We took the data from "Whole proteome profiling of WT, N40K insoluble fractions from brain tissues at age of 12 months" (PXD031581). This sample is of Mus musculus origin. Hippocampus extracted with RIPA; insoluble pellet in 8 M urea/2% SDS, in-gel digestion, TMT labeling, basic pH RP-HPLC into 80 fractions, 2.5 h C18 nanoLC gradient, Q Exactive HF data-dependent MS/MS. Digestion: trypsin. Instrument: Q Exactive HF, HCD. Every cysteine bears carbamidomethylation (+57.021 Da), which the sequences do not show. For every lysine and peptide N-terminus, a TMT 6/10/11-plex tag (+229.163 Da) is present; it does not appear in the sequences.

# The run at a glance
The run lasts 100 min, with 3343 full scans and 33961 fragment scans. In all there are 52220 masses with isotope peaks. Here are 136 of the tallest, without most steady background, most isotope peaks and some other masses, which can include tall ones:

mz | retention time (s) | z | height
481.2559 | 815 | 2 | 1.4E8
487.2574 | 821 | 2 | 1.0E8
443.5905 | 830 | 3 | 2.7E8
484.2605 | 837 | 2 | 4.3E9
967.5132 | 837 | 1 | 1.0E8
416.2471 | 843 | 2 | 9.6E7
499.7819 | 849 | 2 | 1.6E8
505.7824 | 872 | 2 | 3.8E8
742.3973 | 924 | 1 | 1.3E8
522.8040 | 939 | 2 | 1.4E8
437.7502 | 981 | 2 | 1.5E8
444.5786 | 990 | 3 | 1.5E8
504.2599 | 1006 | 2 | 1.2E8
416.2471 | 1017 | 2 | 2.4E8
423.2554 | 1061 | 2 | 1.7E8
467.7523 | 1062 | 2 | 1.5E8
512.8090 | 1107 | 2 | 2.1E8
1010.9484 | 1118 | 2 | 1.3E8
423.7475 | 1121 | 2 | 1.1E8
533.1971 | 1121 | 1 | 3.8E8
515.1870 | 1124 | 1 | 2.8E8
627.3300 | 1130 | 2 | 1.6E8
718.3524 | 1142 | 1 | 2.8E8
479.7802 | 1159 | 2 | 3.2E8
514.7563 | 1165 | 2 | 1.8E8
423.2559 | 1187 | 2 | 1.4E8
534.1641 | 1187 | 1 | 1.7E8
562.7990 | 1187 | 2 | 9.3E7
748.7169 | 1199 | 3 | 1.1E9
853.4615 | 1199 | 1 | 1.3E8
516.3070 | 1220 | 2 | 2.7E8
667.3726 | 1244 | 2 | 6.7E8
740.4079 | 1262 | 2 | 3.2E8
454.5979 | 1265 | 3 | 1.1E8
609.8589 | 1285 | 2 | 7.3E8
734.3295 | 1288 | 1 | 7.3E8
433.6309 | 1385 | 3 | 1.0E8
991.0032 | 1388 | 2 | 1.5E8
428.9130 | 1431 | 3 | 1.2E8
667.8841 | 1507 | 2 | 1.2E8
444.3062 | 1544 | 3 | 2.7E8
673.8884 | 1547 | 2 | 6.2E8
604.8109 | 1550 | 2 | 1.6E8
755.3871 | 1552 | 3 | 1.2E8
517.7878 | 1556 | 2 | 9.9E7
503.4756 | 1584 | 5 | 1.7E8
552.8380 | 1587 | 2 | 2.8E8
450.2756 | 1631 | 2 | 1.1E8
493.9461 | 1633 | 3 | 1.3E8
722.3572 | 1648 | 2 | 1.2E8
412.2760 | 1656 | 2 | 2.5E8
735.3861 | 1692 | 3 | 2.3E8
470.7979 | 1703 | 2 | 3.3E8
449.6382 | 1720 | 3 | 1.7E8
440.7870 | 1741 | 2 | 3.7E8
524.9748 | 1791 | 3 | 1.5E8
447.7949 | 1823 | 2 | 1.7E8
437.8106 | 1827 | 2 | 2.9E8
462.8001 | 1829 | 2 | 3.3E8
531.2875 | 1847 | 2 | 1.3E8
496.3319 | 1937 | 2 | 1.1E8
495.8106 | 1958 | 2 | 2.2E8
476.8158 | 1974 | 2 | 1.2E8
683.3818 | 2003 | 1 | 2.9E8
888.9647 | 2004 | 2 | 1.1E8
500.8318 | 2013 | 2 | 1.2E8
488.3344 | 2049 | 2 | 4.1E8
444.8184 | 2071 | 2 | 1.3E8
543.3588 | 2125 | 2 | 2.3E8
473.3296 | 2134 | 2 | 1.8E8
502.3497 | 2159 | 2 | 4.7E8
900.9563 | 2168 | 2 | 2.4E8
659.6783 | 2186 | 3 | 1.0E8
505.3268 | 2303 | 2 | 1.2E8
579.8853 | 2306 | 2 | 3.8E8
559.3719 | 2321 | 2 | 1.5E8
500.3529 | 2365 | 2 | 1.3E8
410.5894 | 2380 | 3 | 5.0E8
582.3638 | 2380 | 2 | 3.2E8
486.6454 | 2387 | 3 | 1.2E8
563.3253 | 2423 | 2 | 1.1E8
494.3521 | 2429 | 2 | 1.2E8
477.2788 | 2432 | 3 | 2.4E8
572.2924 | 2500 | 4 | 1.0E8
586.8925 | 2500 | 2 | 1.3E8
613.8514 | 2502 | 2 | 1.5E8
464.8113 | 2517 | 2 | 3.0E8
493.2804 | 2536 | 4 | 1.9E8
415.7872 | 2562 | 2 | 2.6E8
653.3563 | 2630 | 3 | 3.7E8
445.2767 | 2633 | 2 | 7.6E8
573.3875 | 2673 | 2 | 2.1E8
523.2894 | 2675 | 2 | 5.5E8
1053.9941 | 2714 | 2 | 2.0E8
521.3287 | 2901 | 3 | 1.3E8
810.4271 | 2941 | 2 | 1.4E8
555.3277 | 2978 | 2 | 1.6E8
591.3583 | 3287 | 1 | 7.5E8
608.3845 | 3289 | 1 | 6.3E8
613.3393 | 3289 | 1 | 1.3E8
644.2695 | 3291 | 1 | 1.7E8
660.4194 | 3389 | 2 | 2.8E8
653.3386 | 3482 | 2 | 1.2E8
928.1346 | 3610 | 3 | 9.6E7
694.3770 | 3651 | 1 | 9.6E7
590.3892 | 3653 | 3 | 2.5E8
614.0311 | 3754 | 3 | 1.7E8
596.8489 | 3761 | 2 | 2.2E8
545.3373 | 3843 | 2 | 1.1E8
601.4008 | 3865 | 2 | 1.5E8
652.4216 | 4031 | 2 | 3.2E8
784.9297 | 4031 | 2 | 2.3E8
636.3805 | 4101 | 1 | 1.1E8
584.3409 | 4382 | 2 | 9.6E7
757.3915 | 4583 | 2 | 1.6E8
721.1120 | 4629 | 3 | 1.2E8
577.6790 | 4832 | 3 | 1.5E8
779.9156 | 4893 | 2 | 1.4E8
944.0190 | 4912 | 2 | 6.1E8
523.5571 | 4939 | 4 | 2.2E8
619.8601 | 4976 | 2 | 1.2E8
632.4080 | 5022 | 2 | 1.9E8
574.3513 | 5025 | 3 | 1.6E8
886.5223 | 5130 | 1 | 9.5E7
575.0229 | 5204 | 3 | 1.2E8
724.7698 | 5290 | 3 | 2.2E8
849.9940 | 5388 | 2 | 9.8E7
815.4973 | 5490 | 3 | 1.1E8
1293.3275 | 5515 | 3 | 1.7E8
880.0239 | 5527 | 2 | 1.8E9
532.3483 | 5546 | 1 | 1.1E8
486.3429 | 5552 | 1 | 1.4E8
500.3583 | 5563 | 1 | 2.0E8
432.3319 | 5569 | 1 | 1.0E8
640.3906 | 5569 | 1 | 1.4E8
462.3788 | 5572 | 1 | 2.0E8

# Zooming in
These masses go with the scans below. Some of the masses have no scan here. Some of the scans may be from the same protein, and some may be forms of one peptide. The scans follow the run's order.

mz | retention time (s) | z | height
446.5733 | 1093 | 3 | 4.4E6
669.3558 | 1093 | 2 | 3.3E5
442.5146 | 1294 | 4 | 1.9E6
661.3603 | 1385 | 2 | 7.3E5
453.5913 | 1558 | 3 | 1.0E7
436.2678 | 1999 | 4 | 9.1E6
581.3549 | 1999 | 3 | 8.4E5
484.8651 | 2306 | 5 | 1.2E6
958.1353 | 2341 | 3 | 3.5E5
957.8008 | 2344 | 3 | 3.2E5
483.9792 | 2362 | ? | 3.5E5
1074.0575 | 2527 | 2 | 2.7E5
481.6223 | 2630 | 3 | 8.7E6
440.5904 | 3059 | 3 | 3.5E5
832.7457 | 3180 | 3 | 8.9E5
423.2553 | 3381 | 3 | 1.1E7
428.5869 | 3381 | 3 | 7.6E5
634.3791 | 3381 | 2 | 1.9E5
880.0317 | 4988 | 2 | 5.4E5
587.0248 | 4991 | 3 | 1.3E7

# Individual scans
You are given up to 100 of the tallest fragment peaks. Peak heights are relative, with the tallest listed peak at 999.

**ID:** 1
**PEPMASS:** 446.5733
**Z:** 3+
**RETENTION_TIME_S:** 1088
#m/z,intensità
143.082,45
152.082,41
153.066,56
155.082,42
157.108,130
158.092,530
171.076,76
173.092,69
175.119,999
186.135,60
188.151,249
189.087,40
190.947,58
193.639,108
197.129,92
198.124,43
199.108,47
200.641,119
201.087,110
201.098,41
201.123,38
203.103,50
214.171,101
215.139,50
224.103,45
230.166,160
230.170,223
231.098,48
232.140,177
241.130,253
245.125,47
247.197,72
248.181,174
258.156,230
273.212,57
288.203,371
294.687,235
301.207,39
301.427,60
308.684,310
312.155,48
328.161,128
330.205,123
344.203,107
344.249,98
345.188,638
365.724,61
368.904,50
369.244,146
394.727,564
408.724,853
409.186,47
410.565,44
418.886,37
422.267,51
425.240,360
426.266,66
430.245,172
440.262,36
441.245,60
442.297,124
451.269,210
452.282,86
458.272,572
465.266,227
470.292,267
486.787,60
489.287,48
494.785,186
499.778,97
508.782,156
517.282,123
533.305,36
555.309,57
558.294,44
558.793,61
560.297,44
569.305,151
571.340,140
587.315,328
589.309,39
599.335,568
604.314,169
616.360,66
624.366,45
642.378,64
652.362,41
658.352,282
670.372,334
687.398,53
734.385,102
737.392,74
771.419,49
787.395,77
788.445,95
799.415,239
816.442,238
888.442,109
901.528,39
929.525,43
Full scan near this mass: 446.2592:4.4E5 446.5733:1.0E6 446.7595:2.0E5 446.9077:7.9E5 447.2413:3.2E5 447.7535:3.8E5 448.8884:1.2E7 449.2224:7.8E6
Best hit: RTEAELSM[Oxidation]R
Reliability: high
Protein: a variant or close relative of SRC kinase signaling inhibitor 1 (Srcin1, Q9QWI6)
Marked peaks:
153.066	y2-NH3++
157.108	y1-H2O
158.092	y1-NH3
175.119	y1
193.639	b1++
230.170	tag ion
258.156	y2-CH4SO
308.684	b3++
344.203	b4++
345.188	y3-CH4SO
408.724	b5++
409.186	y3
425.240	precursor-CH4SO+++
458.272	y4-CH4SO
465.266	b6++
470.292	b2-NH3
499.778	b7-H2O++
508.782	b7++
587.315	y5-CH4SO
599.335	b3-NH3
616.360	b3
658.352	y6-CH4SO
670.372	b4-NH3
687.398	b4
787.395	y7-CH4SO
788.445	a5
799.415	b5-NH3
816.442	b5
888.442	y8-CH4SO
901.528	a6
929.525	b6

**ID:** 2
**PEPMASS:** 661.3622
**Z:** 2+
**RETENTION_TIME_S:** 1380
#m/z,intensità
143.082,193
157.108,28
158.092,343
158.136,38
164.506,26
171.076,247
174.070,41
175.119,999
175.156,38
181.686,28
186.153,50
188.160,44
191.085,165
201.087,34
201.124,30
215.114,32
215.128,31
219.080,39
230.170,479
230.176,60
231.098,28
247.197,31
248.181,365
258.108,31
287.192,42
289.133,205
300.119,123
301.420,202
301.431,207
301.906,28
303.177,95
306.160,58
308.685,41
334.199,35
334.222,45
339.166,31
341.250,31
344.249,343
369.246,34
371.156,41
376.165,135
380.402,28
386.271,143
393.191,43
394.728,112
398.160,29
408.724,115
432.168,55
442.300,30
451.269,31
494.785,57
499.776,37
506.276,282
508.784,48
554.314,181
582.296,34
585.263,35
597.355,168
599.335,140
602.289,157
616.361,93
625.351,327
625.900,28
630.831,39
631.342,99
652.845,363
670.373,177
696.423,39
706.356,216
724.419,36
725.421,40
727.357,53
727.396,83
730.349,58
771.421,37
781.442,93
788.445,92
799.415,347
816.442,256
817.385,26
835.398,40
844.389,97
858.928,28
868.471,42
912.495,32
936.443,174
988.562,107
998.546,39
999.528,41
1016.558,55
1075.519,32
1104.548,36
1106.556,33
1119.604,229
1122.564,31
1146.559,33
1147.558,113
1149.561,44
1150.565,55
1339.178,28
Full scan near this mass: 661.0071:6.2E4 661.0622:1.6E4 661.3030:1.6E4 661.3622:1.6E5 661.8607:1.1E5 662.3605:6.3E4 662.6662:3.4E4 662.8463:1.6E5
Compared with scan 1, this peptide measures about 15.99 Da lighter. Recurring here: scan 1's b3, b5, b5++, b7++ and y1. Shifted by that mass: that scan's y3 to 393.191.
Best hit: RTEAELSMR
Reliability: high
Protein: a variant or close relative of SRC kinase signaling inhibitor 1 (Srcin1, Q9QWI6)
Marked peaks:
157.108	y1-H2O
158.092	y1-NH3
175.119	y1
191.085	SM-CO internal
201.087	EA internal
201.124	LS internal
219.080	SM internal
230.170	tag ion
231.098	TE internal
289.133	y2-NH3
306.160	y2
376.165	y3-NH3
386.271	b1
393.191	y3
408.724	b5++
499.776	b7-H2O++
506.276	y4
508.784	b7++
599.335	b3-NH3
616.361	b3
652.845	precursor-NH3++
670.373	b4-NH3
706.356	y6
788.445	a5
799.415	b5-NH3
816.442	b5
817.385	y7-H2O
835.398	y7
912.495	b6-NH3
936.443	y8
988.562	a7
998.546	b7-H2O
999.528	b7-NH3
1016.558	b7

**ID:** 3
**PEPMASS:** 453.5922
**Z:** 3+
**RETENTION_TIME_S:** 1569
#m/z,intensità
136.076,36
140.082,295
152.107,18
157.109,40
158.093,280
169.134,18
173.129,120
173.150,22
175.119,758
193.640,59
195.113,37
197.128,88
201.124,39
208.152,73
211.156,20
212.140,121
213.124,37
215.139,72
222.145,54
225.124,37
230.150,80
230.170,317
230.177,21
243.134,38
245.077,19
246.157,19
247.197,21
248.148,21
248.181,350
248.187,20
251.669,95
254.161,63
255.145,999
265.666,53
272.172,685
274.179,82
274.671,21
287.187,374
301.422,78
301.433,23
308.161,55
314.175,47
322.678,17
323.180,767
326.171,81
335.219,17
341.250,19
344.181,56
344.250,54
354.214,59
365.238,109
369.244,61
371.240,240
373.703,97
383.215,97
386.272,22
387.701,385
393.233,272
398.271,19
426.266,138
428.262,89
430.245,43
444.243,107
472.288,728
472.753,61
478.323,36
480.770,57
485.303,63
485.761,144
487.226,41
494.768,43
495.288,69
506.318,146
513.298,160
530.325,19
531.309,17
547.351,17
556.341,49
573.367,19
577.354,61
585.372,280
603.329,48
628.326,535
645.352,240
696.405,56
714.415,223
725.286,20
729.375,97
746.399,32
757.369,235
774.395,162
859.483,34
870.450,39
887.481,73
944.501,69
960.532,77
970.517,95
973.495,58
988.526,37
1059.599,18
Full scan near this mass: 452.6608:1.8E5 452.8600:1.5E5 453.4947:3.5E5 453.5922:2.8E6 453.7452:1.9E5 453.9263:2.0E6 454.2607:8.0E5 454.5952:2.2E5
Best hit: RGSDELTVPR
Reliability: high
Protein: SRC kinase signaling inhibitor 1 (Srcin1, Q9QWI6)
Marked peaks:
157.109	y1-H2O
158.093	y1-NH3
169.134	VP-CO internal
173.129	TV-CO internal
175.119	y1
193.640	b1++
197.128	VP internal
201.124	TV internal
215.139	LT internal
225.124	EL-H2O internal
230.170	tag ion
243.134	EL internal
245.077	DE internal
254.161	y2-H2O
255.145	y2-NH3
265.666	b3++
272.172	y2
314.175	b4-H2O++
323.180	b4++
326.171	ELT-H2O internal
344.181	ELT internal
354.214	y3-NH3
371.240	y3
386.272	b1
387.701	b5++
426.266	b2-NH3
444.243	b6++
472.288	y4
485.761	b7-H2O++
494.768	b7++
513.298	b3-NH3
530.325	b3
585.372	y5
628.326	b4-NH3
645.352	b4
696.405	y6-H2O
714.415	y6
746.399	a5
757.369	b5-NH3
774.395	b5
859.483	a6
870.450	b6-NH3
887.481	b6
960.532	a7
970.517	b7-H2O
973.495	y9
988.526	b7

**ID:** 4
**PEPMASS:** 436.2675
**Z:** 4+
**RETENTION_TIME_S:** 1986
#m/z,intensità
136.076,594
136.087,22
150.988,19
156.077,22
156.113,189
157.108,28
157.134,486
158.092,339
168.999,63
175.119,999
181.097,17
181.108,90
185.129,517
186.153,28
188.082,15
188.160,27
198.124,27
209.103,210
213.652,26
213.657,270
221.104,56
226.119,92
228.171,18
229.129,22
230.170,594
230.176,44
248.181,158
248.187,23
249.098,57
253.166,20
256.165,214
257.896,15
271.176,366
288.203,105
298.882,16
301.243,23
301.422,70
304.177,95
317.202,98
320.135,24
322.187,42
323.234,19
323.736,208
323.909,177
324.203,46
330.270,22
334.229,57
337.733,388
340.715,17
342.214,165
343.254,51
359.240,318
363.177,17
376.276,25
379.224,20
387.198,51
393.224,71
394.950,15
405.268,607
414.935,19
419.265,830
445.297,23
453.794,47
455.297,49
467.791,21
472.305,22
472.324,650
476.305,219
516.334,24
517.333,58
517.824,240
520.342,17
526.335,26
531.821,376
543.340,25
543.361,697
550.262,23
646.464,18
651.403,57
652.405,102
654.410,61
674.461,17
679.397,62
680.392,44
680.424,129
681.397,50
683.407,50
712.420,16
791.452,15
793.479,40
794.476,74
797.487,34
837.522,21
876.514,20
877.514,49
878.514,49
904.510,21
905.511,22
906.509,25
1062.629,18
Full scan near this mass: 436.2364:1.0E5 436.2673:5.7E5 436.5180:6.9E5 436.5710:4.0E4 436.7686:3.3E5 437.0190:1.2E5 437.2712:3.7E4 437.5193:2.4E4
Best hit: SKYPQHALALR
Reliability: high
Protein: SRC kinase signaling inhibitor 1 (Srcin1, Q9QWI6)
Marked peaks:
136.076	immonium Y
157.108	y1-H2O
157.134	AL-CO internal
158.092	y1-NH3
175.119	y1
181.108	HA-CO internal
185.129	AL internal
198.124	PQ-CO internal
209.103	HA internal
226.119	PQ internal
230.170	tag ion
256.165	ALA internal
271.176	y2-NH3
288.203	y2
317.202	b1
322.187	HAL internal
337.733	b2++
340.715	y6++
342.214	y3-NH3
359.240	y3
363.177	PQH internal
393.224	HALA internal
419.265	b3++
455.297	y4-NH3
467.791	b4++
472.324	y4
526.335	y5-NH3
531.821	b5++
543.361	y5
646.464	a2
674.461	b2
680.424	y6
683.407	b8-H2O++
791.452	y7-NH3
837.522	b3
1062.629	b5

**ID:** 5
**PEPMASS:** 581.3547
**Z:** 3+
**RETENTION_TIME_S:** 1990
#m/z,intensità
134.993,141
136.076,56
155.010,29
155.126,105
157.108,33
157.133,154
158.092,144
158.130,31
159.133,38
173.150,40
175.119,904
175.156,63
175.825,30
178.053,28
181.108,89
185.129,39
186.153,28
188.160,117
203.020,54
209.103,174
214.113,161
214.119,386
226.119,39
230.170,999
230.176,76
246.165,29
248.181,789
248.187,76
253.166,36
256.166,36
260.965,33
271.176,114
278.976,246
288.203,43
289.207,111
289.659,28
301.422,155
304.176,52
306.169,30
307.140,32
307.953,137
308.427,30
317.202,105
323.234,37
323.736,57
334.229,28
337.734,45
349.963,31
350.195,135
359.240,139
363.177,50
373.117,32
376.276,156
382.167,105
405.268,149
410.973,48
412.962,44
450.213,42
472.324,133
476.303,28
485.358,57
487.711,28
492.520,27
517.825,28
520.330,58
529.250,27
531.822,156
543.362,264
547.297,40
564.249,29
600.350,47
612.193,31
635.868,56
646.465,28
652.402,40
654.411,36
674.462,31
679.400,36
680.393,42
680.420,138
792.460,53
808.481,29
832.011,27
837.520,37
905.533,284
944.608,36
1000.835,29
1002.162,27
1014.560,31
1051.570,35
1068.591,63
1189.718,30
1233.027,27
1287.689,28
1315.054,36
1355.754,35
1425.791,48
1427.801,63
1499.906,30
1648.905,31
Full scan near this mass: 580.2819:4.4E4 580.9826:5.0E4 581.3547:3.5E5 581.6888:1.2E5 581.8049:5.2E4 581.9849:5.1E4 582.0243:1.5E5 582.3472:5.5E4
Same neutral mass as scan 4, at another charge and at about the same time. Recurring here: scan 4's b3, b5++, y1, y2, y3, y4, y5 and y6.
Best hit: SKYPQHALALR
Reliability: high
Protein: SRC kinase signaling inhibitor 1 (Srcin1, Q9QWI6)
Marked peaks:
136.076	immonium Y
157.108	y1-H2O
158.092	y1-NH3
175.119	y1
230.170	tag ion
256.166	ALA internal
271.176	y2-NH3
288.203	y2
289.207	a1
317.202	b1
337.734	b2++
359.240	y3
363.177	PQH internal
472.324	y4
531.822	b5++
543.362	y5
547.297	PQHAL internal
600.350	b6++
635.868	b7++
646.465	a2
674.462	b2
680.420	y6
808.481	y7
837.520	b3
905.533	y8
1051.570	y9-NH3
1068.591	y9

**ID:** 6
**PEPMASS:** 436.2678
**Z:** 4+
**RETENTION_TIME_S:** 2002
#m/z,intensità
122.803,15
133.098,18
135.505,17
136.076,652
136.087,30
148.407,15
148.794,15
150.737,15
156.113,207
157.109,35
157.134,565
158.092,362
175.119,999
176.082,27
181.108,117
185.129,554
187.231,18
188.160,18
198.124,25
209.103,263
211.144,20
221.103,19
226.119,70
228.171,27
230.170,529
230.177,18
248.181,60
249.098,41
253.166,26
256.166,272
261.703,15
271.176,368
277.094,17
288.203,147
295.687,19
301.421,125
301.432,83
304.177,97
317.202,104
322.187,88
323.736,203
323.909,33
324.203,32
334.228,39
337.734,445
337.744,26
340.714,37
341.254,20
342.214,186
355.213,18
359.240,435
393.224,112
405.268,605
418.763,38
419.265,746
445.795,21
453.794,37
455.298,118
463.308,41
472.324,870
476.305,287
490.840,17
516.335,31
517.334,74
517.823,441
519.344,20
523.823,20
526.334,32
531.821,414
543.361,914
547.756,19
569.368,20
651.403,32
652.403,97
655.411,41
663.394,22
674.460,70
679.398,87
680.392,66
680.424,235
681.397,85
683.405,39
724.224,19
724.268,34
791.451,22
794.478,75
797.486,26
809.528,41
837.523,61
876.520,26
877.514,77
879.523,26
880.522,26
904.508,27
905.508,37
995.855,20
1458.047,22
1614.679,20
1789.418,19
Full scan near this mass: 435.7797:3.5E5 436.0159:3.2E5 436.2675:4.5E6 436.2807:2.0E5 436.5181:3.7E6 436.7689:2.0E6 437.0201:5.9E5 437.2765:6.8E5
Same neutral mass as scan 5, in a different charge state and at about the same time. Shared peaks include scan 5's b3, b5++, y1, y2, y3, y4, y5 and y6.
Best hit: SKYPQHALALR
Reliability: high
Protein: SRC kinase signaling inhibitor 1 (Srcin1, Q9QWI6)
Marked peaks:
136.076	immonium Y
157.109	y1-H2O
157.134	AL-CO internal
158.092	y1-NH3
175.119	y1
181.108	HA-CO internal
185.129	AL internal
198.124	PQ-CO internal
209.103	HA internal
226.119	PQ internal
230.170	tag ion
256.166	ALA internal
271.176	y2-NH3
288.203	y2
317.202	b1
322.187	HAL internal
337.734	b2++
340.714	y6++
342.214	y3-NH3
359.240	y3
393.224	HALA internal
419.265	b3++
455.298	y4-NH3
472.324	y4
526.334	y5-NH3
531.821	b5++
543.361	y5
663.394	y6-NH3
674.460	b2
680.424	y6
683.405	b8-H2O++
791.451	y7-NH3
809.528	a3
837.523	b3

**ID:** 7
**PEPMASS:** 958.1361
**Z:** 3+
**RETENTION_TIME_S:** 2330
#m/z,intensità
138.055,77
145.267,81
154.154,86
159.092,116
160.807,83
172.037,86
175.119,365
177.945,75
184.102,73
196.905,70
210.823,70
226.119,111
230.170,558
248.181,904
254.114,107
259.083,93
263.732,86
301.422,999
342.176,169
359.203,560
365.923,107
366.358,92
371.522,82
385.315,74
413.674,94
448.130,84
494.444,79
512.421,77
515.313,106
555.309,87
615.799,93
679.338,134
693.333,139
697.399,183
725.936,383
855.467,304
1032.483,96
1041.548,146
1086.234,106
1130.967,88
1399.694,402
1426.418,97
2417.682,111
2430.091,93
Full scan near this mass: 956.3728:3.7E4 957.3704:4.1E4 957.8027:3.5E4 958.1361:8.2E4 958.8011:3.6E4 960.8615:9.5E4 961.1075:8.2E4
Best hit: ERGEGGQGEQQSPSSSWASPQIPSR with an M+1 precursor
Reliability: fairly high
Protein: 1-phosphatidylinositol 3-phosphate 5-kinase (Pikfyve, Q9Z1T6)
Marked peaks:
159.092	immonium W
175.119	y1
230.170	tag ion
342.176	y3-NH3
359.203	y3
515.313	b2
555.309	b3-NH3
693.333	b11++
697.399	y6
855.467	y8
1041.548	y9
1399.694	y13

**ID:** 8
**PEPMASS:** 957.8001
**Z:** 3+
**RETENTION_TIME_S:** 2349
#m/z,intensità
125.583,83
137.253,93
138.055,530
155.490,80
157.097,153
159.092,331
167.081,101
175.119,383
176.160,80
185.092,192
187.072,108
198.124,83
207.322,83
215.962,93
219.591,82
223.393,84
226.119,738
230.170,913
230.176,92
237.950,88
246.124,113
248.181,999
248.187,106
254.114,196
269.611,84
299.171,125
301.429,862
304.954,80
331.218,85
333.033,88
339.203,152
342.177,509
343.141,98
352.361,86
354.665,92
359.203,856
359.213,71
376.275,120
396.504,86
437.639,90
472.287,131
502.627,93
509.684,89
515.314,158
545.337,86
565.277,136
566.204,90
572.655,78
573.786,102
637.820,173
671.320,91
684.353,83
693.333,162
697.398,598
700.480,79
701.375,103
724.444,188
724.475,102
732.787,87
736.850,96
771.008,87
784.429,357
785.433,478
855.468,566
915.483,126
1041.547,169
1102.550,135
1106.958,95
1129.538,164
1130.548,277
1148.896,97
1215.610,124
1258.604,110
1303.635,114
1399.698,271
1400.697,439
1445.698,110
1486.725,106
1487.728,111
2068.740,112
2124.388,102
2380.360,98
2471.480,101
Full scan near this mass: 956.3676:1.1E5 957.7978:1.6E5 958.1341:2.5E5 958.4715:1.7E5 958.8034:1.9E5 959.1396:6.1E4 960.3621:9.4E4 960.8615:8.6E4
Best hit: ERGEGGQGEQQSPSSSWASPQIPSR
Reliability: high
Protein: 1-phosphatidylinositol 3-phosphate 5-kinase (Pikfyve, Q9Z1T6)
Marked peaks:
159.092	immonium W
175.119	y1
230.170	tag ion
331.218	a1
339.203	PQI internal
342.177	y3-NH3
359.203	y3
359.213	b1
472.287	y4
515.314	b2
565.277	b9++
684.353	b4-NH3
693.333	b11++
697.398	y6
701.375	b4
736.850	b12++
784.429	y7
855.468	y8
1041.547	y9
1129.538	b9
1215.610	y11
1399.698	y13
1400.697	y13 isotope
1486.725	y14
1487.728	y14 isotope

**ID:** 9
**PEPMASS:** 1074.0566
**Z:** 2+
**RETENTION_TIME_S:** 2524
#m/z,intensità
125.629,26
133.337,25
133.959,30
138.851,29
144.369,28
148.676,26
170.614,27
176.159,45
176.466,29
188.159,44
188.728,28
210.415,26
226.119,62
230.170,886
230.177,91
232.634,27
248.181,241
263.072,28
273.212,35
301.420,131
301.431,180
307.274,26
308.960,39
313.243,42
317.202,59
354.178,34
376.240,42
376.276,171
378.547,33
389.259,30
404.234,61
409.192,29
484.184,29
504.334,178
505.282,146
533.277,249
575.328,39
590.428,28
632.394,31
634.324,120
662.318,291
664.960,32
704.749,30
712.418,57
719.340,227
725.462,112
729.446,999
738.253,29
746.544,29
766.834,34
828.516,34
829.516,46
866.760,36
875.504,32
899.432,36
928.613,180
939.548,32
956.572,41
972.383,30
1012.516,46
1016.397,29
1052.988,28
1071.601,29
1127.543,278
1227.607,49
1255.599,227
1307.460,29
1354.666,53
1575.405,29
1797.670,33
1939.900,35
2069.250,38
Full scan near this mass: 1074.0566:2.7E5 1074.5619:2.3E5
Best hit: SSEEGPM[Oxidation]LDQVPQQK
Reliability: high
Protein: Isoform 4 of Microtubule-associated protein 4 (Map4, P27546-4) (or a close relative)
Marked peaks:
230.170	tag ion
317.202	b1
354.178	PQQ internal
376.240	a2
376.276	y1
404.234	b2
504.334	y2
505.282	a3
533.277	b3
632.394	y3
634.324	a4
662.318	b4
712.418	y4-NH3
719.340	b5
729.446	y4
828.516	y5
899.432	b7-CH4SO
939.548	y6-NH3
956.572	y6
1012.516	b8-CH4SO
1071.601	y7
1127.543	b9-CH4SO
1255.599	b10-CH4SO
1354.666	b11-CH4SO

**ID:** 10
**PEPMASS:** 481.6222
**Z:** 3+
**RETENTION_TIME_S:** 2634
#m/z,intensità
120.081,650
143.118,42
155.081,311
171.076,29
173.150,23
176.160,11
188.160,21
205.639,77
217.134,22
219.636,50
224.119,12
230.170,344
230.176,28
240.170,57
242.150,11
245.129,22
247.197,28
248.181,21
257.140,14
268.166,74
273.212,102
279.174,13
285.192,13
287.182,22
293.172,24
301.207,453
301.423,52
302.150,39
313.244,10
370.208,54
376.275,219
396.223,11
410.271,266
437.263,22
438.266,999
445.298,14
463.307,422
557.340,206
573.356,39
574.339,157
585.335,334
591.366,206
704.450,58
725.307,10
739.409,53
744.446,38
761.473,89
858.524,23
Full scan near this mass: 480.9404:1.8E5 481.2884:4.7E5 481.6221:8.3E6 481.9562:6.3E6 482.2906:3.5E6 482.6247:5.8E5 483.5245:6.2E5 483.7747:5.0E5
Best hit: AHFPGLQSK
Reliability: high
Protein: SRC kinase signaling inhibitor 1 (Srcin1, Q9QWI6)
Marked peaks:
120.081	immonium F
155.081	PG internal
217.134	FP-CO internal
219.636	b2++
230.170	tag ion
242.150	LQ internal
245.129	FP internal
268.166	PGL internal
273.212	a1
287.182	y3-H2O++
293.172	b3++
301.207	b1
302.150	FPG internal
370.208	b5++
376.275	y1
396.223	PGLQ internal
410.271	a2
438.266	b2
445.298	y2-H2O
463.307	y2
557.340	a3
573.356	y3-H2O
574.339	y3-NH3
585.335	b3
591.366	y3
704.450	y4
739.409	b5
744.446	y5-NH3
761.473	y5
858.524	y6

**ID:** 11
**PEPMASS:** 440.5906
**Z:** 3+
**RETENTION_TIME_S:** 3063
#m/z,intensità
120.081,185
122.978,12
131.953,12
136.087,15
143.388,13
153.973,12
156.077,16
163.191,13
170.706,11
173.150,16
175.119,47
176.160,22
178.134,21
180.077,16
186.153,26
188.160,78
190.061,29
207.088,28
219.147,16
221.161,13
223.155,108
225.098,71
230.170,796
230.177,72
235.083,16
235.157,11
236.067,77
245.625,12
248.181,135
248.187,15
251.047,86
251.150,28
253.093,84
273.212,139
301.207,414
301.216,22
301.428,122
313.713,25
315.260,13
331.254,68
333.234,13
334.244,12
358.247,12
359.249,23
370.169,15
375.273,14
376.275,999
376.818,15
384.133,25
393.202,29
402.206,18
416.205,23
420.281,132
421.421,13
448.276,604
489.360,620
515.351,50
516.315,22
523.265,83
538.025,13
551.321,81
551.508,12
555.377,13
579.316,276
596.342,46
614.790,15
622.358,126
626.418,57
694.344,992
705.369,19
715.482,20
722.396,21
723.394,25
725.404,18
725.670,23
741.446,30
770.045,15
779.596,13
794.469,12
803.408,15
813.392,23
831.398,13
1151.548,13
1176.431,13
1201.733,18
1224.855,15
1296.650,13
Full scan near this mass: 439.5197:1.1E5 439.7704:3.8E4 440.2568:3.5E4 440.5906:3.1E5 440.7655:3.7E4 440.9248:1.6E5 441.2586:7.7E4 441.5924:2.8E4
Best hit: AFMDHLK
Reliability: high
Protein: SRC kinase signaling inhibitor 1 (Srcin1, Q9QWI6) (or a close relative)
Marked peaks:
120.081	immonium F
223.155	HL-CO internal
225.098	DH-CO internal
230.170	tag ion
251.150	HL internal
253.093	DH internal
273.212	a1
301.207	b1
313.713	y3++
359.249	y1-NH3
376.275	y1
384.133	MDH internal
416.205	b5++
420.281	a2
448.276	b2
489.360	y2
551.321	a3
579.316	b3
626.418	y3
694.344	b4
741.446	y4
803.408	a5
813.392	b5-H2O
831.398	b5

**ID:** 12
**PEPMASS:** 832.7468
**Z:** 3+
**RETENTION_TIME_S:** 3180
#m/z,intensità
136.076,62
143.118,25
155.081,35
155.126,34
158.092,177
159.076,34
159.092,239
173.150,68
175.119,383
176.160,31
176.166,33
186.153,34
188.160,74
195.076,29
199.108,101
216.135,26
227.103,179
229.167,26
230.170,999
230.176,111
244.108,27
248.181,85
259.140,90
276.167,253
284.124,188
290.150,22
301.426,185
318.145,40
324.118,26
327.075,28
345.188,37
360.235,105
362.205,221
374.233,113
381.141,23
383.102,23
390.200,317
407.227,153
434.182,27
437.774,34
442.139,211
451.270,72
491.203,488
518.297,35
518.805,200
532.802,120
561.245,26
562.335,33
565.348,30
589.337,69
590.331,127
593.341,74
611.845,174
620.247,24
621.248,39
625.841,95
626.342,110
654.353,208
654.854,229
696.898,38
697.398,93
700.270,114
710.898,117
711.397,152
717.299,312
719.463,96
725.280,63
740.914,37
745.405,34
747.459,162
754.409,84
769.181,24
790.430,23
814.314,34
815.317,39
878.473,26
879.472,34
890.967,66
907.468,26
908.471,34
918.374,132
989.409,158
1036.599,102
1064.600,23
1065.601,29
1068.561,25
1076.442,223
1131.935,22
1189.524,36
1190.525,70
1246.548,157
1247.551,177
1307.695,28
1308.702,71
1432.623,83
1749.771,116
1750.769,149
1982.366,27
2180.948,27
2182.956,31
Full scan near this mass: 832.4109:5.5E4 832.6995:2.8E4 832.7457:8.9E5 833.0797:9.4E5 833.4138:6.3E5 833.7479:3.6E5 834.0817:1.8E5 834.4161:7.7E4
Best hit: no peptide assigned

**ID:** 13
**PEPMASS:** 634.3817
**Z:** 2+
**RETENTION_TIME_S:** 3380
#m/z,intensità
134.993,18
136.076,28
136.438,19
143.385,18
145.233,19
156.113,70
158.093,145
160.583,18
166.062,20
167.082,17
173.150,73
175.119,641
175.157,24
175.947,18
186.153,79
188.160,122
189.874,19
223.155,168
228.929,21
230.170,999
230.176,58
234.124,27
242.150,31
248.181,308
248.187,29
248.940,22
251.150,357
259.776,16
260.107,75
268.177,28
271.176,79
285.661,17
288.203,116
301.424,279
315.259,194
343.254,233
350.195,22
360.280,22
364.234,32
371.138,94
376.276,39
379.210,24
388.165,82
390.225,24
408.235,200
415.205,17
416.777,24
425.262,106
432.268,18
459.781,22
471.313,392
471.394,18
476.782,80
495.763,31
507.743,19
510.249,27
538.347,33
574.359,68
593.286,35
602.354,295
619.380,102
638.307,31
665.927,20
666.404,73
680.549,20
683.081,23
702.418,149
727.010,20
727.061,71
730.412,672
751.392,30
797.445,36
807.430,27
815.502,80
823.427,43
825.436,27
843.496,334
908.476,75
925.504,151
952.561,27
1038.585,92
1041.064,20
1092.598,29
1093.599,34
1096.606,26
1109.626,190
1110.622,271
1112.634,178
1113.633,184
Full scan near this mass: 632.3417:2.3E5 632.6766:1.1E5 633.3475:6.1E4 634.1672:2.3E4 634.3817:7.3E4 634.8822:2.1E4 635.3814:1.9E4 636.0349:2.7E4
Best hit: LQMQLHLR
Reliability: high
Protein: SRC kinase signaling inhibitor 1 (Srcin1, Q9QWI6)
Marked peaks:
158.093	y1-NH3
175.119	y1
223.155	LH-CO internal
230.170	tag ion
242.150	QL internal
251.150	LH internal
260.107	QM internal
271.176	y2-NH3
288.203	y2
315.259	a1
343.254	b1
364.234	LHL internal
379.210	QLH internal
388.165	QMQ internal
408.235	y3-NH3
425.262	y3
471.313	b2
510.249	MQLH internal
538.347	y4
574.359	a3
602.354	b3
666.404	y5
702.418	a4
730.412	b4
797.445	y6
815.502	a5
843.496	b5
908.476	y7-NH3
925.504	y7

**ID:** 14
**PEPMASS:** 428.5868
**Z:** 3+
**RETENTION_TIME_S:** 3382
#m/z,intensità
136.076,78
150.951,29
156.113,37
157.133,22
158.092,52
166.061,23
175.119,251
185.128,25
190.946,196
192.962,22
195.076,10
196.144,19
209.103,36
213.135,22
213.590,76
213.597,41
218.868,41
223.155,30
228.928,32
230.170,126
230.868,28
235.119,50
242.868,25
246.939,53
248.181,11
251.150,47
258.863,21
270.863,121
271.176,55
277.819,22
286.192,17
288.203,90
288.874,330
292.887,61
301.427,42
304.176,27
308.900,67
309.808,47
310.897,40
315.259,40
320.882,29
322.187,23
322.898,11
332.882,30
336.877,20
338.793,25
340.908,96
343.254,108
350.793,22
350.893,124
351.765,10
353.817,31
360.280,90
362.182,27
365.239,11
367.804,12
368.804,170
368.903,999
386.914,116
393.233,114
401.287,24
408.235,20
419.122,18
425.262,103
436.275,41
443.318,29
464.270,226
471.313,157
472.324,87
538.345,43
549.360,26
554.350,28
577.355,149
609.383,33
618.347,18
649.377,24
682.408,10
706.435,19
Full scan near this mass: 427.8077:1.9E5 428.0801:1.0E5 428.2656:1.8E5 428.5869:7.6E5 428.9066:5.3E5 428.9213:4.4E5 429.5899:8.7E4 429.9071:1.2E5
Compared with scan 13, the neutral mass is about 15.99 Da heavier. Recurring here: scan 13's b1, b2, y1, y2, y3 and y4. Shifted by that mass: that scan's b3 to 618.347.
Best hit: LQM[Oxidation]QLHLR
Reliability: high
Protein: SRC kinase signaling inhibitor 1 (Srcin1, Q9QWI6)
Marked peaks:
158.092	y1-NH3
175.119	y1
213.135	y3++
230.170	tag ion
271.176	y2-NH3
288.203	y2
315.259	a1
343.254	b1
408.235	y3-NH3
425.262	y3
443.318	a2
471.313	b2
538.345	y4
554.350	b3-CH4SO
618.347	b3
649.377	y5-NH3
682.408	b4-CH4SO

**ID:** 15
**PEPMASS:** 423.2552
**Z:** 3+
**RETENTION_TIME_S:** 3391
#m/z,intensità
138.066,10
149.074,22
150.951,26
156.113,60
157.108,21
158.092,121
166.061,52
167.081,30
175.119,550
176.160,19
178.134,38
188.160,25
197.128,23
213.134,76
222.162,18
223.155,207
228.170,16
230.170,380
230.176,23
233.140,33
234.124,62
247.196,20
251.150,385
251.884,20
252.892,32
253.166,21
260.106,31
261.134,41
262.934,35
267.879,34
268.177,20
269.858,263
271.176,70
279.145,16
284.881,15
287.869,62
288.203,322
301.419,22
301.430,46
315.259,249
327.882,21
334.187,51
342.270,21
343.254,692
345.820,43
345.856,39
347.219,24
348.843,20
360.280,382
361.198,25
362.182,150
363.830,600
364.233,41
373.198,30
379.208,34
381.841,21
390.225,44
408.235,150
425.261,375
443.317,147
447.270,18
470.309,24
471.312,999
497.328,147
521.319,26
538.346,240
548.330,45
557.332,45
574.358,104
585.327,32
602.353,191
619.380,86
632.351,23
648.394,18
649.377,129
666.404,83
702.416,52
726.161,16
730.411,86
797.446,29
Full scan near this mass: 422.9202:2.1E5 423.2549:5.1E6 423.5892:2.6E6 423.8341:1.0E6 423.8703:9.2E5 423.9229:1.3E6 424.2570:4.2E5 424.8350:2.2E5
Same neutral mass as scan 13, at another charge and at about the same time. The peaks in common include scan 13's b3, b4, y1, y2, y3, y4, y5 and y6.
Best hit: LQMQLHLR
Reliability: high
Protein: SRC kinase signaling inhibitor 1 (Srcin1, Q9QWI6)
Marked peaks:
157.108	y1-H2O
158.092	y1-NH3
175.119	y1
213.134	y3++
223.155	LH-CO internal
230.170	tag ion
251.150	LH internal
260.106	QM internal
271.176	y2-NH3
288.203	y2
315.259	a1
343.254	b1
364.233	LHL internal
379.208	QLH internal
408.235	y3-NH3
425.261	y3
443.317	a2
471.312	b2
521.319	y4-NH3
538.346	y4
574.358	a3
585.327	b3-NH3
602.353	b3
649.377	y5-NH3
666.404	y5
702.416	a4
730.411	b4
797.446	y6

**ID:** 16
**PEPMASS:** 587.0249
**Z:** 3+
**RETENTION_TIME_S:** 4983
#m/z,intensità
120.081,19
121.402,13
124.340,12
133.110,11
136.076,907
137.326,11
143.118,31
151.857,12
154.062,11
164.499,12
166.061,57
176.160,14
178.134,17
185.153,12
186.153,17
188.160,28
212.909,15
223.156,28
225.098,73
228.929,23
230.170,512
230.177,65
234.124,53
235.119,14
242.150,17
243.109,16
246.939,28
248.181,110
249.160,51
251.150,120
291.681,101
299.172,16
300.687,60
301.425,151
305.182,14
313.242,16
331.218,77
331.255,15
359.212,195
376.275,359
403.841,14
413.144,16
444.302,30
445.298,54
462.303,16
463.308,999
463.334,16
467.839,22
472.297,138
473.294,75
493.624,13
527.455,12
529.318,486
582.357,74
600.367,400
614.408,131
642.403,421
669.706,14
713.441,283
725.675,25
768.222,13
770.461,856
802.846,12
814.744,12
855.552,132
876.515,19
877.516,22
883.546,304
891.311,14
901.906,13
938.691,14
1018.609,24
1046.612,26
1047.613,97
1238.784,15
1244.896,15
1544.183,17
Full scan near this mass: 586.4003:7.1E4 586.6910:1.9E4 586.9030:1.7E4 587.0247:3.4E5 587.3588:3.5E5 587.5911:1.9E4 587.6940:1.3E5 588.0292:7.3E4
Best hit: ELGIAGLYLHSK
Reliability: high
Protein: Isoform 4 of Microtubule-associated protein 4 (Map4, P27546-4) (or a close relative)
Marked peaks:
136.076	immonium Y
223.156	LH-CO internal
225.098	HS internal
230.170	tag ion
242.150	GIA internal
251.150	LH internal
291.681	y3-H2O++
299.172	GIAG internal
300.687	y3++
331.218	a1
359.212	b1
376.275	y1
444.302	a2
445.298	y2-H2O
463.308	y2
472.297	b2
529.318	b3
582.357	y3-H2O
600.367	y3
614.408	a4
642.403	b4
713.441	b5
770.461	b6
855.552	a7
876.515	y5
883.546	b7
1018.609	a8
1046.612	b8

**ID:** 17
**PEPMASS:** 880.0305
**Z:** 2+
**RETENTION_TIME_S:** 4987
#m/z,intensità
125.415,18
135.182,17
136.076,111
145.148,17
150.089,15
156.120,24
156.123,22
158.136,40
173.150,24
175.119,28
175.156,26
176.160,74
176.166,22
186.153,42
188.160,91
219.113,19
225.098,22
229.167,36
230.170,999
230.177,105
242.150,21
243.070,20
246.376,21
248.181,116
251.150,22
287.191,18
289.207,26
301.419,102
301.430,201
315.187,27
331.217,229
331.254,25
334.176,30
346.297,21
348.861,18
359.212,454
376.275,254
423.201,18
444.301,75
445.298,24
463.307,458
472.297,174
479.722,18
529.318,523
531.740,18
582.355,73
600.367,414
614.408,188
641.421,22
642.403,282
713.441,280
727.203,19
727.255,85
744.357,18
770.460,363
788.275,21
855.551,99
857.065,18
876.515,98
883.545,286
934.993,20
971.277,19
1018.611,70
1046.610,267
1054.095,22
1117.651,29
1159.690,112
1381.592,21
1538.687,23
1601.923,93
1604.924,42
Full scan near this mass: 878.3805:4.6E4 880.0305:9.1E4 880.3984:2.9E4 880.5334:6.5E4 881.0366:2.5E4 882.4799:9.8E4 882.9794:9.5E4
Same neutral mass as scan 16, at another charge and at about the same time. Shared peaks include scan 16's b5, b6, b7, b8, y1, y2, y3 and y5.
Best hit: ELGIAGLYLHSK
Reliability: high
Protein: Isoform 4 of Microtubule-associated protein 4 (Map4, P27546-4) (or a close relative)
Marked peaks:
136.076	immonium Y
225.098	HS internal
230.170	tag ion
242.150	GIA internal
251.150	LH internal
331.217	a1
334.176	GLY internal
359.212	b1
376.275	y1
444.301	a2
445.298	y2-H2O
463.307	y2
472.297	b2
529.318	b3
582.355	y3-H2O
600.367	y3
614.408	a4
642.403	b4
713.441	b5
770.460	b6
855.551	a7
876.515	y5
883.545	b7
1018.611	a8
1046.610	b8
1117.651	y8
1159.690	b9

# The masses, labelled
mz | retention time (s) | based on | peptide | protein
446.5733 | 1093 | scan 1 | RTEAELSM[Oxidation]R | a variant or close relative of Srcin1
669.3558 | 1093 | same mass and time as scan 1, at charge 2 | RTEAELSM[Oxidation]R | a variant or close relative of Srcin1
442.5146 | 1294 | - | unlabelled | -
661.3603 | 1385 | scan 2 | RTEAELSMR | a variant or close relative of Srcin1
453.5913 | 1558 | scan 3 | RGSDELTVPR | Srcin1
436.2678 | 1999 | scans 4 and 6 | SKYPQHALALR | Srcin1
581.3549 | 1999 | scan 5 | SKYPQHALALR | Srcin1
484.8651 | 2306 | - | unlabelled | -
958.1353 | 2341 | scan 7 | ERGEGGQGEQQSPSSSWASPQIPSR with an M+1 precursor | Pikfyve
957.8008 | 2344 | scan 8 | ERGEGGQGEQQSPSSSWASPQIPSR | Pikfyve
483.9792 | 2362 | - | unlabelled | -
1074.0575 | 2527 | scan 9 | SSEEGPM[Oxidation]LDQVPQQK | Map4 (or a close relative)
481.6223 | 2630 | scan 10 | AHFPGLQSK | Srcin1
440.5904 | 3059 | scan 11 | AFMDHLK | Srcin1 (or a close relative)
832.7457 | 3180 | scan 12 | unlabelled | -
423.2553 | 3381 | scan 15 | LQMQLHLR | Srcin1
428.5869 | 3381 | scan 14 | LQM[Oxidation]QLHLR | Srcin1
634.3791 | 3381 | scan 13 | LQMQLHLR | Srcin1
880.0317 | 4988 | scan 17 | ELGIAGLYLHSK | Map4 (or a close relative)
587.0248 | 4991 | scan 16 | ELGIAGLYLHSK | Map4 (or a close relative)

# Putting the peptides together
- Scans 1, 2, 3, 4, 5, 6, 10, 11, 13, 14 and 15: 6 peptides of SRC kinase signaling inhibitor 1 (Srcin1, Q9QWI6) or of its close relatives.
- Scans 9, 16 and 17: 2 peptides of Isoform 4 of Microtubule-associated protein 4 (Map4, P27546-4). These scans cover residues 276-290 and 409-420 of its 902 residues. Each could also come from a close relative.